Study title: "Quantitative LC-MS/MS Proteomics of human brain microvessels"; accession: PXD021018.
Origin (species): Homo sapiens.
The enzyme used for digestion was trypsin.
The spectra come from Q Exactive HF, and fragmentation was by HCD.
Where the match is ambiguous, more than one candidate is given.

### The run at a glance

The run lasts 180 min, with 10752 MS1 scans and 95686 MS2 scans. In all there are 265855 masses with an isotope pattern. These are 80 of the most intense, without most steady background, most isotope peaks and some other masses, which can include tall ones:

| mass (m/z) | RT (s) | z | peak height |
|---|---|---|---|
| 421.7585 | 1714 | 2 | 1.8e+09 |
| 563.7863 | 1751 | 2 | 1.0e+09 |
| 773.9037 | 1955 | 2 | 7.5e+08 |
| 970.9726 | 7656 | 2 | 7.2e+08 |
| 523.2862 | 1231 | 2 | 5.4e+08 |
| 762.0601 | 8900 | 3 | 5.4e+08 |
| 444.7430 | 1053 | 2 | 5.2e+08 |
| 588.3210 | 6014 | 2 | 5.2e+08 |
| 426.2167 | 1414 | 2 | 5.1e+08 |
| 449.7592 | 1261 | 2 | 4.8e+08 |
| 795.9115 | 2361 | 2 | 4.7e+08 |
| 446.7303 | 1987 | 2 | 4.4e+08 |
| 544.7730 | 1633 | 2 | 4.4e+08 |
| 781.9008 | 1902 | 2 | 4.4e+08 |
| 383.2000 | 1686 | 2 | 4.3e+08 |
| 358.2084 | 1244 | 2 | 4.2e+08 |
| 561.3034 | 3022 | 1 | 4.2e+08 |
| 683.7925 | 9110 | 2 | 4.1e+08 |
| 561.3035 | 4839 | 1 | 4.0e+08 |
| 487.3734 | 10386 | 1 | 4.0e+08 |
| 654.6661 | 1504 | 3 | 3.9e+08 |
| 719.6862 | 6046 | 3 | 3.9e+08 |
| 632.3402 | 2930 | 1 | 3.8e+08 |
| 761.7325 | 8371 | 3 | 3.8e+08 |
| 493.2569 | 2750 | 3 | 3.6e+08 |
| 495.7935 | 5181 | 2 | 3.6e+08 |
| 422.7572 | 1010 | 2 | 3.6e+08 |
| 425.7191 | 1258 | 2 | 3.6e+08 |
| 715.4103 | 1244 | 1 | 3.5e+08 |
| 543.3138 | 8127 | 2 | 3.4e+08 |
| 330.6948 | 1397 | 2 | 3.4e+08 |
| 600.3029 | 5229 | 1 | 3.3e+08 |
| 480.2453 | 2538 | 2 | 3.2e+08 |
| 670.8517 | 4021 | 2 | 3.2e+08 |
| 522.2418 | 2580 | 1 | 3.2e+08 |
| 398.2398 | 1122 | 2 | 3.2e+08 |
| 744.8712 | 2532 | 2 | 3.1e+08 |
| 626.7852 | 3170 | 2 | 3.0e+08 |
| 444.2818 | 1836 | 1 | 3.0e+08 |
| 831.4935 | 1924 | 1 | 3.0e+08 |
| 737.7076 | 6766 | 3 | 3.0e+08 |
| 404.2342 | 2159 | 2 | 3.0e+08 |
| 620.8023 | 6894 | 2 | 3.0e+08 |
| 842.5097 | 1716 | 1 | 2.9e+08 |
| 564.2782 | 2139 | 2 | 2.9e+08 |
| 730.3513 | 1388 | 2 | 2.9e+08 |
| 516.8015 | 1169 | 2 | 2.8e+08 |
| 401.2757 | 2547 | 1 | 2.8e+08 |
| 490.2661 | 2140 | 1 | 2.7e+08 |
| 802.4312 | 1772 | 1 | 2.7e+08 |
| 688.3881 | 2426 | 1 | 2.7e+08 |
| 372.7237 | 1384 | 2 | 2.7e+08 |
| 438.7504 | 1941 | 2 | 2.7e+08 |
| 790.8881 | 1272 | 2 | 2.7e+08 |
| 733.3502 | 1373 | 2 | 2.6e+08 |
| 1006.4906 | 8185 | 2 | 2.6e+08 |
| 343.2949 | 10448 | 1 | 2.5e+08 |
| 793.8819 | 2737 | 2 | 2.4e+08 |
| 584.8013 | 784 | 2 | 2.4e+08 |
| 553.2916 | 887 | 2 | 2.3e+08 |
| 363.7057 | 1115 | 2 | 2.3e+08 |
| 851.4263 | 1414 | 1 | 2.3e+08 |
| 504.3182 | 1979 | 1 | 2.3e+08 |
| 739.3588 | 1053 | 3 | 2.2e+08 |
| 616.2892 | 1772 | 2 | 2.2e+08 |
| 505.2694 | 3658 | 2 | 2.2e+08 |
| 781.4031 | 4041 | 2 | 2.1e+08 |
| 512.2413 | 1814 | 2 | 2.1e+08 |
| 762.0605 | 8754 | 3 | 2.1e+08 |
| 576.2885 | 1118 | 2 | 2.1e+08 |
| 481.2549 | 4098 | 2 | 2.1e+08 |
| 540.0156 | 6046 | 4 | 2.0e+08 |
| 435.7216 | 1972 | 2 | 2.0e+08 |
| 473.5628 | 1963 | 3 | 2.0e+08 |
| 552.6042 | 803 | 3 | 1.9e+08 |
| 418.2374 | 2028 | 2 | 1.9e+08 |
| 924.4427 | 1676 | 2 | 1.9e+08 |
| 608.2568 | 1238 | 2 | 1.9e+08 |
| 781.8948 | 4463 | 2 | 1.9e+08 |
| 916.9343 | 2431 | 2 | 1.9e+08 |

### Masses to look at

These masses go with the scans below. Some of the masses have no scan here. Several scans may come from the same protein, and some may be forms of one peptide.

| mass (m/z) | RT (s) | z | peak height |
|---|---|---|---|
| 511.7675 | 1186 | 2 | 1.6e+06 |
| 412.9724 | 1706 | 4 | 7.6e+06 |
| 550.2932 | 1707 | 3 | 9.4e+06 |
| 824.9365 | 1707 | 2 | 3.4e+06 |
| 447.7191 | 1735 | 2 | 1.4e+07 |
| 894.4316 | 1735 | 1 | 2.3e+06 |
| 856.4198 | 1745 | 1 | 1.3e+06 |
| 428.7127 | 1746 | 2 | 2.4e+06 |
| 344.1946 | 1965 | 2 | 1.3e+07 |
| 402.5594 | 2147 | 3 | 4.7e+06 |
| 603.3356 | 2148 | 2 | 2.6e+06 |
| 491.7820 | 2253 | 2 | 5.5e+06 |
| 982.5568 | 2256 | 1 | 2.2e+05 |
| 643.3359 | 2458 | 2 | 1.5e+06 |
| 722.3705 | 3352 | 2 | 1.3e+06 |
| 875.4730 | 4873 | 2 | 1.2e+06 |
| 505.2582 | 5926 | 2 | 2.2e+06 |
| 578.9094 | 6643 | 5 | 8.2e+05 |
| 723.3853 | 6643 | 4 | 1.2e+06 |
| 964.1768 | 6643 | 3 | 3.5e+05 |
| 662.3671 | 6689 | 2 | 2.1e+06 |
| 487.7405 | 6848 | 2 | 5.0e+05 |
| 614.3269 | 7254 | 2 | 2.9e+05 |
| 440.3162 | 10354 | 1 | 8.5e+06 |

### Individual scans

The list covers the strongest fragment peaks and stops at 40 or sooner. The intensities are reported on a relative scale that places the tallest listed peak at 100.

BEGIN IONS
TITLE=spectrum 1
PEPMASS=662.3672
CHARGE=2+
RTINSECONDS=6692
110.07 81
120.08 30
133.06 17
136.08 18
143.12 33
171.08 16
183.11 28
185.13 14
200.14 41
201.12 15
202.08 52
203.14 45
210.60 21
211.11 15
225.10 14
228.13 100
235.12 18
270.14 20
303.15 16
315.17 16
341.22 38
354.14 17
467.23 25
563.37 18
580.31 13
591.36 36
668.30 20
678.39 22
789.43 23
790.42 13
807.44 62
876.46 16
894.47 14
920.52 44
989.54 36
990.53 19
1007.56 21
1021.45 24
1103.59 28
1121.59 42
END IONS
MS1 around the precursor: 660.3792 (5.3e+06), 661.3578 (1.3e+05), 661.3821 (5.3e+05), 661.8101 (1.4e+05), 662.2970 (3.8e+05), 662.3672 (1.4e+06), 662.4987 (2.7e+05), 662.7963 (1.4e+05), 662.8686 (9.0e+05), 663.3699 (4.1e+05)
Candidate sequences:
* LNLIHSEISNLA: 99%
Identified fragments: 203.14 = y2, 228.13 = b2, 341.22 = b3, 591.36 = b5, 678.39 = b6, 807.44 = b7, 920.52 = b8, 1007.56 = b9, 1121.59 = b10, 185.13 = y2-18, 211.11 = b2-17, 789.43 = b7-18, 989.54 = b9-18, 990.53 = b9-17, 1103.59 = b10-18, 200.14 = a2, 563.37 = a5, 183.11 = int IS-18, 201.12 = int IS, 202.08 = int SN, 225.10 = int HS, 315.17 = int ISN, 354.14 = int HSE, 467.23 = int IHSE, 110.07 = imm. H

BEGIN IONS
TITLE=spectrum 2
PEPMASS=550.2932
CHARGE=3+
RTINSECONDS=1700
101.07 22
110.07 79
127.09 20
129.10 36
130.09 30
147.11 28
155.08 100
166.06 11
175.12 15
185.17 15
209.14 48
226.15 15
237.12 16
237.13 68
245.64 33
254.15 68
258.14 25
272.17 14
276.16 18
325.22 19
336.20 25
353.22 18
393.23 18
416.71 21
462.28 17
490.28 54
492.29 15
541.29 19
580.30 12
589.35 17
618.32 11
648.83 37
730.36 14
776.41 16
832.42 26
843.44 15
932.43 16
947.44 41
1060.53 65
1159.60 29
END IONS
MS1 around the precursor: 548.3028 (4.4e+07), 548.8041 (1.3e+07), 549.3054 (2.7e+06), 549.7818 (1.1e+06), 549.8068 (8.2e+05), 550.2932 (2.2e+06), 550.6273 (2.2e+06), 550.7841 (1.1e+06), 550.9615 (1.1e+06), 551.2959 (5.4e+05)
Candidate sequences:
* PGVVHVIDVDRGEEK: 99%
Identified fragments: 147.11 = y1, 276.16 = y2, 618.32 = y5, 832.42 = y7, 416.71 = y7^2, 947.44 = y8, 1060.53 = y9, 1159.60 = y10, 580.30 = y10^2, 648.83 = y11^2, 776.41 = y14^2, 155.08 = b2, 254.15 = b3, 353.22 = b4, 490.28 = b5, 245.64 = b5^2, 589.35 = b6, 129.10 = y1-18, 130.09 = y1-17, 258.14 = y2-18, 127.09 = a2, 226.15 = a3, 325.22 = a4, 462.28 = a5, 209.14 = int VH-28, 237.13 = int VH, 336.20 = int VVH, 393.23 = int GVVH, 110.07 = imm. H

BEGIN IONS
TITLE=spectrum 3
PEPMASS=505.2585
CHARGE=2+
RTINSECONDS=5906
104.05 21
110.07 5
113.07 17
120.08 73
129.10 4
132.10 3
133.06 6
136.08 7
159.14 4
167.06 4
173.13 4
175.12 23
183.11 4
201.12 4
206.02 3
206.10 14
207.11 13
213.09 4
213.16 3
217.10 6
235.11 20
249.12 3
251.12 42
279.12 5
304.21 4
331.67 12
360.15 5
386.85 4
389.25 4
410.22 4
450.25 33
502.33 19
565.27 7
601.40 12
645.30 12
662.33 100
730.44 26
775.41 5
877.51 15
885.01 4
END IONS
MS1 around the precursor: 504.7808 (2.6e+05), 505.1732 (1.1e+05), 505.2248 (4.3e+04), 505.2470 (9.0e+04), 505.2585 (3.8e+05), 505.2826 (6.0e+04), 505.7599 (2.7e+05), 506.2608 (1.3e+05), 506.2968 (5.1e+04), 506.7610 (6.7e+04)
Candidate sequences:
* FSIPDFQR: 99%
Identified fragments: 175.12 = y1, 450.25 = y3, 565.27 = y4, 662.33 = y5, 331.67 = y5^2, 775.41 = y6, 235.11 = b2, 645.30 = y5-17, 217.10 = b2-18, 207.11 = a2, 173.13 = int SI-28, 183.11 = int SI-18, 201.12 = int SI, 213.09 = int PD, 360.15 = int PDF, 120.08 = imm. F

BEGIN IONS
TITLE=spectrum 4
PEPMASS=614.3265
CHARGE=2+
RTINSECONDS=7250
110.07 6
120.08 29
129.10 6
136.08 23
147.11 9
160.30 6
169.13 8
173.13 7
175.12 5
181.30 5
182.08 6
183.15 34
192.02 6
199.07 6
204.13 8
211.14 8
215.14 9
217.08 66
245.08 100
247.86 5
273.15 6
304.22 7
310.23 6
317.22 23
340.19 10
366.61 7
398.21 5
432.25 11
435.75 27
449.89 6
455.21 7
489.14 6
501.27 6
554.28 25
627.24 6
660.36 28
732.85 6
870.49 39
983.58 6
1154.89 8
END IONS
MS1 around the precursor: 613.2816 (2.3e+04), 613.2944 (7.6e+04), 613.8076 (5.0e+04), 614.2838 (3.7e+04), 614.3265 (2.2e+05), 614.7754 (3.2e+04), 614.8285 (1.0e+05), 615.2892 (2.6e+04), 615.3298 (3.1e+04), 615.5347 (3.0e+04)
Candidate sequences:
* DELPIEVDLGK: 99%
Identified fragments: 147.11 = y1, 204.13 = y2, 317.22 = y3, 432.25 = y4, 660.36 = y6, 870.49 = y8, 435.75 = y8^2, 983.58 = y9, 245.08 = b2, 455.21 = b4, 129.10 = y1-18, 217.08 = a2, 183.15 = int LP-28, 211.14 = int LP, 340.19 = int ELP, 554.28 = int PIEVD

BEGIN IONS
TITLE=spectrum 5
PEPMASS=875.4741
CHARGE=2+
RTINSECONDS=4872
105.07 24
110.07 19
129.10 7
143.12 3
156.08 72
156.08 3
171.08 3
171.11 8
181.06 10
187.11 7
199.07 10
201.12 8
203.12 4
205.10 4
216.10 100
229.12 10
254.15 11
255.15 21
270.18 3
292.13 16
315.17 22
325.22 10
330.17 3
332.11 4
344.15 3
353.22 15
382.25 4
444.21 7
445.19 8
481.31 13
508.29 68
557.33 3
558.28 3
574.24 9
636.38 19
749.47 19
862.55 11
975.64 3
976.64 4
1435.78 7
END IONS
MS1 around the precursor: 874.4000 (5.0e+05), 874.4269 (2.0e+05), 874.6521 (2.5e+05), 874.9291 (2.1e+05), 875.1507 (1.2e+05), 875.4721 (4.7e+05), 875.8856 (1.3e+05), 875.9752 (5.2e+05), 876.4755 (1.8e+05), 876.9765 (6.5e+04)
Candidate sequences:
* SQVETDDLILKPGVVH: 99%
Identified fragments: 156.08 = y1, 255.15 = y2, 508.29 = y5, 636.38 = y6, 749.47 = y7, 862.55 = y8, 975.64 = y9, 1435.78 = y13, 216.10 = b2, 315.17 = b3, 444.21 = b4, 199.07 = b2-17, 201.12 = int VE-28, 229.12 = int VE, 254.15 = int PGV, 330.17 = int VET, 332.11 = int TDD, 344.15 = int DDL, 353.22 = int PGVV, 382.25 = int KPGV, 445.19 = int VETD, 110.07 = imm. H, 976.64 = y9 13C

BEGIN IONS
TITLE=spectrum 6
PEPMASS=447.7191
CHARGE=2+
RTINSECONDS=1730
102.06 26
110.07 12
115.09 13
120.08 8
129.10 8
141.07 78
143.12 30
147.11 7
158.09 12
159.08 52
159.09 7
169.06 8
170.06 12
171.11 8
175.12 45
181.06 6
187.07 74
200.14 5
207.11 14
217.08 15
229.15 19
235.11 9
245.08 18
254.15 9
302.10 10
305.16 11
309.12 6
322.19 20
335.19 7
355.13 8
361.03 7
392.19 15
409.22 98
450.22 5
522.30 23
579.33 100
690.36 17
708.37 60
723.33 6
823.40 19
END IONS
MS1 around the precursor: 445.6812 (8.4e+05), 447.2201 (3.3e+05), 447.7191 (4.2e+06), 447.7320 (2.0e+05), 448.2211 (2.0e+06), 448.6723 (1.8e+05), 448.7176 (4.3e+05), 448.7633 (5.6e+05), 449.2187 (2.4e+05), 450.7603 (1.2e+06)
Candidate sequences:
* ADEGISFR: 99%
Identified fragments: 175.12 = y1, 322.19 = y2, 409.22 = y3, 522.30 = y4, 579.33 = y5, 708.37 = y6, 823.40 = y7, 187.07 = b2, 158.09 = y1-17, 305.16 = y2-17, 392.19 = y3-17, 690.36 = y6-18, 169.06 = b2-18, 355.13 = b4-18, 159.08 = a2, 143.12 = int GI-28, 171.11 = int GI, 207.11 = int SF-28, 217.08 = int DE-28, 235.11 = int SF, 245.08 = int DE, 302.10 = int DEG, 102.06 = imm. E, 120.08 = imm. F

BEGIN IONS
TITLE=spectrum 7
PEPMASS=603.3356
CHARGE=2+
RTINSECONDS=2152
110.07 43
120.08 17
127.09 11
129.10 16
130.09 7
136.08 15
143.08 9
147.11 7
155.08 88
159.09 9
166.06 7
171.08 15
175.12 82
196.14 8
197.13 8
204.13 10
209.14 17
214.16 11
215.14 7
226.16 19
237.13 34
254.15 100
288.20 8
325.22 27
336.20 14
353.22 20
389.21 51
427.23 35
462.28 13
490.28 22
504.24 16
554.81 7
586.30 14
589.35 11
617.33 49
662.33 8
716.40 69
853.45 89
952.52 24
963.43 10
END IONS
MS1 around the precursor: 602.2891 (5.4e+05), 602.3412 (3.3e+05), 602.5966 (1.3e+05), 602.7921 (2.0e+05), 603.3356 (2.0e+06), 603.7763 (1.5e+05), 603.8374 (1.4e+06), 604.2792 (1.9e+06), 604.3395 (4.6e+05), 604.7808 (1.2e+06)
Compared with scan 2, this peptide measures about 443.20 Da lighter. The peaks in common include scan 2's b2, b3, b4, b5 and b6. Moved by the same mass: that scan's y5 to 175.12 (y1 here), y7 to 389.21 (y3 here), y8 to 504.24 (y4 here), y9 to 617.33 (y5 here), y10 to 716.40 (y6 here).
Candidate sequences:
* PGVVHVIDVDR: 99%
Identified fragments: 175.12 = y1, 389.21 = y3, 504.24 = y4, 617.33 = y5, 716.40 = y6, 853.45 = y7, 427.23 = y7^2, 952.52 = y8, 554.81 = y10^2, 155.08 = b2, 254.15 = b3, 353.22 = b4, 490.28 = b5, 589.35 = b6, 127.09 = a2, 226.16 = a3, 325.22 = a4, 462.28 = a5, 209.14 = int VH-28, 237.13 = int VH, 336.20 = int VVH, 110.07 = imm. H

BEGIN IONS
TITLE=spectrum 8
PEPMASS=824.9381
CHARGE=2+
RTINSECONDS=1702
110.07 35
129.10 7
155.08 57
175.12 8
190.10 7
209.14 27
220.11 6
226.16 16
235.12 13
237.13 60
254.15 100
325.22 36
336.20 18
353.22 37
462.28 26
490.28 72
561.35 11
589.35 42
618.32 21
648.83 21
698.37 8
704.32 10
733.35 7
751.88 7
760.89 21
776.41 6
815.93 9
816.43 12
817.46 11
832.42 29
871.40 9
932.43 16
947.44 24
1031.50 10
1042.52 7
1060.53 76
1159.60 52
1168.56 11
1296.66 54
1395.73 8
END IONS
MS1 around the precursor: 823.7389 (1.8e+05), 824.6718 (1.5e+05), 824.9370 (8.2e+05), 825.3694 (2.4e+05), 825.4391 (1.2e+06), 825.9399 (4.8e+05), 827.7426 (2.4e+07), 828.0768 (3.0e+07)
Same neutral mass as scan 2, at another charge and at about the same time. Shared peaks include that scan's b6, y5, y7, y8, y9, y10, y11^2 and y14^2.
Candidate sequences:
* PGVVHVIDVDRGEEK: 99%
Identified fragments: 618.32 = y5, 733.35 = y6, 832.42 = y7, 947.44 = y8, 1060.53 = y9, 1159.60 = y10, 1296.66 = y11, 648.83 = y11^2, 1395.73 = y12, 698.37 = y12^2, 776.41 = y14^2, 155.08 = b2, 254.15 = b3, 353.22 = b4, 490.28 = b5, 589.35 = b6, 817.46 = b8, 751.88 = b14^2, 129.10 = y1-18, 1042.52 = y9-18, 226.16 = a3, 325.22 = a4, 462.28 = a5, 561.35 = a6, 815.93 = p-18^2, 816.43 = p-17^2, 209.14 = int VH-28, 237.13 = int VH, 336.20 = int VVH, 110.07 = imm. H

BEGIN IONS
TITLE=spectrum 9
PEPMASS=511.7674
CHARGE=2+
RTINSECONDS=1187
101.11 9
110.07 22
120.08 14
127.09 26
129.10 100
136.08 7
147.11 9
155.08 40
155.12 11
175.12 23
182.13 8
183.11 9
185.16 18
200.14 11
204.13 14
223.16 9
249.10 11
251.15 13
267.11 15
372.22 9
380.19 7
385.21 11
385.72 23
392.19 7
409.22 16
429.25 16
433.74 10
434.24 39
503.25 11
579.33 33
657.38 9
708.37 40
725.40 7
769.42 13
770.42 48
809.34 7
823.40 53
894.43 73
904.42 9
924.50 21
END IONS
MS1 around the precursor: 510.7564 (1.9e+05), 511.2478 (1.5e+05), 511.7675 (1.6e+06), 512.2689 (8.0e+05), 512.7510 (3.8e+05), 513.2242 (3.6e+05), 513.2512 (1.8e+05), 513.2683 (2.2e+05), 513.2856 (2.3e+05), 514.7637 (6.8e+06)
Against scan 6, the neutral mass is about 128.10 Da heavier. Shared peaks include scan 6's y1, y3, y5, y6 and y7.
Candidate sequences:
* KADEGISFR: 99%
Identified fragments: 175.12 = y1, 409.22 = y3, 579.33 = y5, 708.37 = y6, 823.40 = y7, 894.43 = y8, 200.14 = b2, 392.19 = y3-17, 182.13 = b2-18, 183.11 = b2-17, 101.11 = a1, 503.25 = p-17^2, 120.08 = imm. F

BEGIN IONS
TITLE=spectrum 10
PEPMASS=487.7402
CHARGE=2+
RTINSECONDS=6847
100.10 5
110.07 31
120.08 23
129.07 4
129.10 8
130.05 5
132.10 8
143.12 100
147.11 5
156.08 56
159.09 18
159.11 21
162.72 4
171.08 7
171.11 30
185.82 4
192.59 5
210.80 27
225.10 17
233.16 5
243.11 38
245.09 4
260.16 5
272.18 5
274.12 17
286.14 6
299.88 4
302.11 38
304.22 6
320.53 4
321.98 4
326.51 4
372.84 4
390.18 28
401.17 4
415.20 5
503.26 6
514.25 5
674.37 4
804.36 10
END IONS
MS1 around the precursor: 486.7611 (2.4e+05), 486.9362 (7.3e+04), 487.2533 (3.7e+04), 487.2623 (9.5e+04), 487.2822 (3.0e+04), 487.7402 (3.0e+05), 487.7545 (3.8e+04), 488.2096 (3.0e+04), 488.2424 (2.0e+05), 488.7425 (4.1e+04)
Candidate sequences:
* AVDWIFSH: 99%
Identified fragments: 156.08 = y1, 243.11 = y2, 390.18 = y3, 503.26 = y4, 804.36 = y6, 171.11 = b2, 286.14 = b3, 225.10 = y2-18, 143.12 = a2, 274.12 = int DW-28, 302.11 = int DW, 415.20 = int DWI, 110.07 = imm. H, 120.08 = imm. F, 159.09 = imm. W

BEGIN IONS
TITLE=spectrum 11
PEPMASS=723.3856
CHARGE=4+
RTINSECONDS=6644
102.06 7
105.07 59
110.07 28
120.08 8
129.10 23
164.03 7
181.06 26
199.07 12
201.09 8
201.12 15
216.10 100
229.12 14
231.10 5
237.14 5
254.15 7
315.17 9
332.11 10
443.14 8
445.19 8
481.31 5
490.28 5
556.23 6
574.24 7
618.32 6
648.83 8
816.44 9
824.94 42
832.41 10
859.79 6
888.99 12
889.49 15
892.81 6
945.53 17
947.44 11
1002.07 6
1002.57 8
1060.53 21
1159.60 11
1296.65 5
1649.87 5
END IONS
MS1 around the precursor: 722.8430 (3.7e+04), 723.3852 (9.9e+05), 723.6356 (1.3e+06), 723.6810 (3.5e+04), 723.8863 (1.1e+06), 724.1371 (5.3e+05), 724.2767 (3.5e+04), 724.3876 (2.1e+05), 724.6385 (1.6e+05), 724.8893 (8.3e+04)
Compared with scan 5, the neutral mass is about 1140.58 Da heavier. The peaks in common include scan 5's b2 and b3. Shifted by that mass: scan 5's y1 to 1296.65 (y11 here).
Candidate sequences:
* SQVETDDLILKPGVVHVIDVDRGEEK: 99%
Identified fragments: 618.32 = y5, 832.41 = y7, 947.44 = y8, 1060.53 = y9, 1159.60 = y10, 1296.65 = y11, 648.83 = y11^2, 824.94 = y15^2, 888.99 = y16^2, 945.53 = y17^2, 1002.07 = y18^2, 816.44 = y22^3, 216.10 = b2, 315.17 = b3, 129.10 = y1-18, 445.19 = y4-17, 199.07 = b2-17, 201.12 = int VE-28, 229.12 = int VE, 231.10 = int ET, 237.14 = int VH, 254.15 = int PGV, 332.11 = int TDD, 490.28 = int PGVVH, 102.06 = imm. E, 110.07 = imm. H, 889.49 = y16^2 13C, 1002.57 = y18^2 13C

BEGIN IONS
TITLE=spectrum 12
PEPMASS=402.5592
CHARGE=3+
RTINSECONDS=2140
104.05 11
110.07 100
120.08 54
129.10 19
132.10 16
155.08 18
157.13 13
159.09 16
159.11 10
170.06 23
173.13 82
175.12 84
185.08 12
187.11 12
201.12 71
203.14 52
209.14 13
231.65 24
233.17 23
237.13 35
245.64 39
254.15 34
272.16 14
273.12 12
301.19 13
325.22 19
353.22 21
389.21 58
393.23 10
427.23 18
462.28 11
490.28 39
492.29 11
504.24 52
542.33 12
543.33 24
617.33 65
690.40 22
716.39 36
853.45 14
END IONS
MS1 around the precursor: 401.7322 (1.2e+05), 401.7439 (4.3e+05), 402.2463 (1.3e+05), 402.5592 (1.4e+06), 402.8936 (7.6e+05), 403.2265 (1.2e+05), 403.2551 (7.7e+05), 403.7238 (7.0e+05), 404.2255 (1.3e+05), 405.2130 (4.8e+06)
The same neutral mass as scan 7, at another charge and at about the same time. The peaks in common include scan 7's b5, y1, y3, y4, y5, y6, y7 and y7^2.
Candidate sequences:
* PGVVHVIDVDR: 99%
Identified fragments: 175.12 = y1, 389.21 = y3, 504.24 = y4, 617.33 = y5, 716.39 = y6, 853.45 = y7, 427.23 = y7^2, 155.08 = b2, 254.15 = b3, 353.22 = b4, 490.28 = b5, 245.64 = b5^2, 273.12 = y2-17, 325.22 = a4, 462.28 = a5, 209.14 = int VH-28, 237.13 = int VH, 393.23 = int GVVH, 110.07 = imm. H

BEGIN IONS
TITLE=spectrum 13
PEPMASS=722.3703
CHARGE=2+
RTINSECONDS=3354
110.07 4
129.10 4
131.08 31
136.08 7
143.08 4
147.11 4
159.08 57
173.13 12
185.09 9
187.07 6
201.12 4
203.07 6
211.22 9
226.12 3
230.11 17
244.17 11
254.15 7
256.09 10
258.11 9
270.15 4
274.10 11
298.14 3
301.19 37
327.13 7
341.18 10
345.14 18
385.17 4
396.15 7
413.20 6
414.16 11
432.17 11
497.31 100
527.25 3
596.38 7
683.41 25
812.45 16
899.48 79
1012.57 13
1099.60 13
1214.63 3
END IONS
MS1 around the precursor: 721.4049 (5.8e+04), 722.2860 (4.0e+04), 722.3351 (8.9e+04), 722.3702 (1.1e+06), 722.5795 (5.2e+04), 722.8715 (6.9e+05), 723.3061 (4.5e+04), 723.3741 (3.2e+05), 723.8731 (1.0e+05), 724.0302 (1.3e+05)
Candidate sequences:
* SAADSISESVPVGPK: 99%
Identified fragments: 147.11 = y1, 244.17 = y2, 301.19 = y3, 497.31 = y5, 596.38 = y6, 683.41 = y7, 812.45 = y8, 899.48 = y9, 1012.57 = y10, 1099.60 = y11, 1214.63 = y12, 159.08 = b2, 230.11 = b3, 345.14 = b4, 432.17 = b5, 129.10 = y1-18, 327.13 = b4-18, 414.16 = b5-18, 527.25 = b6-18, 131.08 = a2, 143.08 = int AA, 173.13 = int SI-28, 187.07 = int AD, 201.12 = int SI, 203.07 = int DS, 254.15 = int PVG, 256.09 = int ADS-18, 258.11 = int AAD, 274.10 = int ADS, 413.20 = int ESVP

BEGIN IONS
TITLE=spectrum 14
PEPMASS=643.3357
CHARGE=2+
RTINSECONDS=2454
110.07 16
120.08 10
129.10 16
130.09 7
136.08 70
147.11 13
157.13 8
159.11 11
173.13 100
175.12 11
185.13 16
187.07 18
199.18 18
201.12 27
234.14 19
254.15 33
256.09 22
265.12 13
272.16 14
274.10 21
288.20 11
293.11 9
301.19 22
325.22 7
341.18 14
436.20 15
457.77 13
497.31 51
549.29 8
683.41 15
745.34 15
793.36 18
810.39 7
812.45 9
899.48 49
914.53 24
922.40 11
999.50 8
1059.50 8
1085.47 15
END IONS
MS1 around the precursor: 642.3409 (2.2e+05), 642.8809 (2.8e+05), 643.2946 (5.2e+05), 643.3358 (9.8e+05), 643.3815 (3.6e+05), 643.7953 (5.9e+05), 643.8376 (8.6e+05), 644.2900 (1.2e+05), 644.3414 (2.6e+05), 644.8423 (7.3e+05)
Against scan 13, this peptide measures about 158.07 Da lighter. Shared peaks include scan 13's y1, y3, y5, y7, y8 and y9. Moved by the same mass: that scan's b4 to 187.07 (b2 here), b5 to 274.10 (b3 here).
Candidate sequences:
* ADSISESVPVGPK: 99%
Identified fragments: 147.11 = y1, 301.19 = y3, 497.31 = y5, 683.41 = y7, 812.45 = y8, 899.48 = y9, 187.07 = b2, 274.10 = b3, 129.10 = y1-18, 130.09 = y1-17, 256.09 = b3-18, 254.15 = int PVG

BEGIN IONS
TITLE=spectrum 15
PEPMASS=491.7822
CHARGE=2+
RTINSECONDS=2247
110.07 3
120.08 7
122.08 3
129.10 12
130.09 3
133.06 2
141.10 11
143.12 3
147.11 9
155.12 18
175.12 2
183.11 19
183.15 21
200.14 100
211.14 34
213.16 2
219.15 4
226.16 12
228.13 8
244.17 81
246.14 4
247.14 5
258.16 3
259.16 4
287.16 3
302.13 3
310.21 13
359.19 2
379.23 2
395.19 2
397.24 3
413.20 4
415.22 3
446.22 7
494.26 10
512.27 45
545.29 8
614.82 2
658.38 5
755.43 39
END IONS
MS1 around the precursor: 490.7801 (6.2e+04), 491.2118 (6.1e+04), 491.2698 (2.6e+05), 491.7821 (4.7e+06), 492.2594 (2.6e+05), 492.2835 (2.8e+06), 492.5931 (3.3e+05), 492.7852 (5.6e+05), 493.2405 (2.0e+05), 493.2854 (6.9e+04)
Candidate sequences:
* NIPLVSDPK: 99%
Identified fragments: 147.11 = y1, 244.17 = y2, 359.19 = y3, 446.22 = y4, 545.29 = y5, 658.38 = y6, 755.43 = y7, 228.13 = b2, 129.10 = y1-18, 130.09 = y1-17, 226.16 = y2-18, 200.14 = a2, 183.15 = int IP-28, 211.14 = int IP, 213.16 = int LV, 302.13 = int VSD, 310.21 = int PLV, 397.24 = int PLVS, 415.22 = int LVSD, 512.27 = int PLVSD

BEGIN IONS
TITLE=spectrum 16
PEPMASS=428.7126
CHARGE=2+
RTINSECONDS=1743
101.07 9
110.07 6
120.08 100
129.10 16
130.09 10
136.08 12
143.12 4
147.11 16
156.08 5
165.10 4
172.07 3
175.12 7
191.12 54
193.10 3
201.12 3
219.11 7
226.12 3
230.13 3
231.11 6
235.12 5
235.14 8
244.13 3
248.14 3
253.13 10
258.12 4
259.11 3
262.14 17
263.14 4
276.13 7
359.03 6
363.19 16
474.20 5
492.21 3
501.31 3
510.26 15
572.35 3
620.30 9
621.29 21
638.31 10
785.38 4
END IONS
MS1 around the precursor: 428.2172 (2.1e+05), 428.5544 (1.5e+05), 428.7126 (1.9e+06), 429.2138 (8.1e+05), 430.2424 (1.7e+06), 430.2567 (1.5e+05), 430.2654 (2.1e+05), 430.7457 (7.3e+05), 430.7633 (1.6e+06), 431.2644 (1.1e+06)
Candidate sequences:
* AFQFTDK: 99%
Identified fragments: 147.11 = y1, 262.14 = y2, 363.19 = y3, 510.26 = y4, 638.31 = y5, 785.38 = y6, 219.11 = b2, 129.10 = y1-18, 130.09 = y1-17, 244.13 = y2-18, 620.30 = y5-18, 621.29 = y5-17, 191.12 = a2, 248.14 = int FQ-28, 276.13 = int FQ, 492.21 = int QFTD, 101.07 = imm. Q, 120.08 = imm. F

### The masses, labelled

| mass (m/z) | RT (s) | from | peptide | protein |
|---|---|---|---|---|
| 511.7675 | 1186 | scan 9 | KADEGISFR | PRDX1 |
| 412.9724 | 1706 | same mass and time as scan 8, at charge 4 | PGVVHVIDVDRGEEK | AQP4 |
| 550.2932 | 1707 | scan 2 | PGVVHVIDVDRGEEK | AQP4 |
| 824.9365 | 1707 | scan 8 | PGVVHVIDVDRGEEK | AQP4 |
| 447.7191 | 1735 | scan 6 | ADEGISFR | PRDX1 |
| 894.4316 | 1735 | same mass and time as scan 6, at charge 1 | ADEGISFR | PRDX1 |
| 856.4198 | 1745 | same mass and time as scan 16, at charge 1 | AFQFTDK | PRDX1 |
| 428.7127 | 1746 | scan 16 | AFQFTDK | PRDX1 |
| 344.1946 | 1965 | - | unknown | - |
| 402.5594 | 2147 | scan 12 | PGVVHVIDVDR | AQP4 |
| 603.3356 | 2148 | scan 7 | PGVVHVIDVDR | AQP4 |
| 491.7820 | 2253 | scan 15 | NIPLVSDPK | PRDX1 |
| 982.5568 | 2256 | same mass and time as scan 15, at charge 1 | NIPLVSDPK | PRDX1 |
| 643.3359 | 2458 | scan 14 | ADSISESVPVGPK | USP5 |
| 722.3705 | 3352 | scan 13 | SAADSISESVPVGPK | USP5 |
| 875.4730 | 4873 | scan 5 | SQVETDDLILKPGVVH | AQP4 |
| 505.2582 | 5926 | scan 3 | FSIPDFQR | USP5 |
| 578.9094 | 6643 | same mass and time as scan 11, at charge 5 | SQVETDDLILKPGVVHVIDVDRGEEK | AQP4 |
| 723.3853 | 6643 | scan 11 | SQVETDDLILKPGVVHVIDVDRGEEK | AQP4 |
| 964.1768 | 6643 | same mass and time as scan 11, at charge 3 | SQVETDDLILKPGVVHVIDVDRGEEK | AQP4 |
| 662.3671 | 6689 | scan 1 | LNLIHSEISNLA | MACROH2A1 |
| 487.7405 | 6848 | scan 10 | AVDWIFSH | USP5 |
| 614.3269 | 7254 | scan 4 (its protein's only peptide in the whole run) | DELPIEVDLGK | RMND5A (rests on one peptide) |
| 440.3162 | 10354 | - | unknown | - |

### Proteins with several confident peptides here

- Scans 2, 5, 7, 8, 11 and 12: 4 peptides of Aquaporin-4 (AQP4, P55087). These scans cover residues 285-310 of its 323 residues.
- Scans 3, 10, 13 and 14: 4 peptides of Ubiquitin carboxyl-terminal hydrolase 5 (USP5, P45974). These scans cover residues 345-352, 755-762 and 779-793 of its 858 residues.
- Scans 6, 9, 15 and 16: 4 peptides of Peroxiredoxin-1 (PRDX1, Q06830). These scans cover residues 101-109, 120-128 and 162-168 of its 199 residues.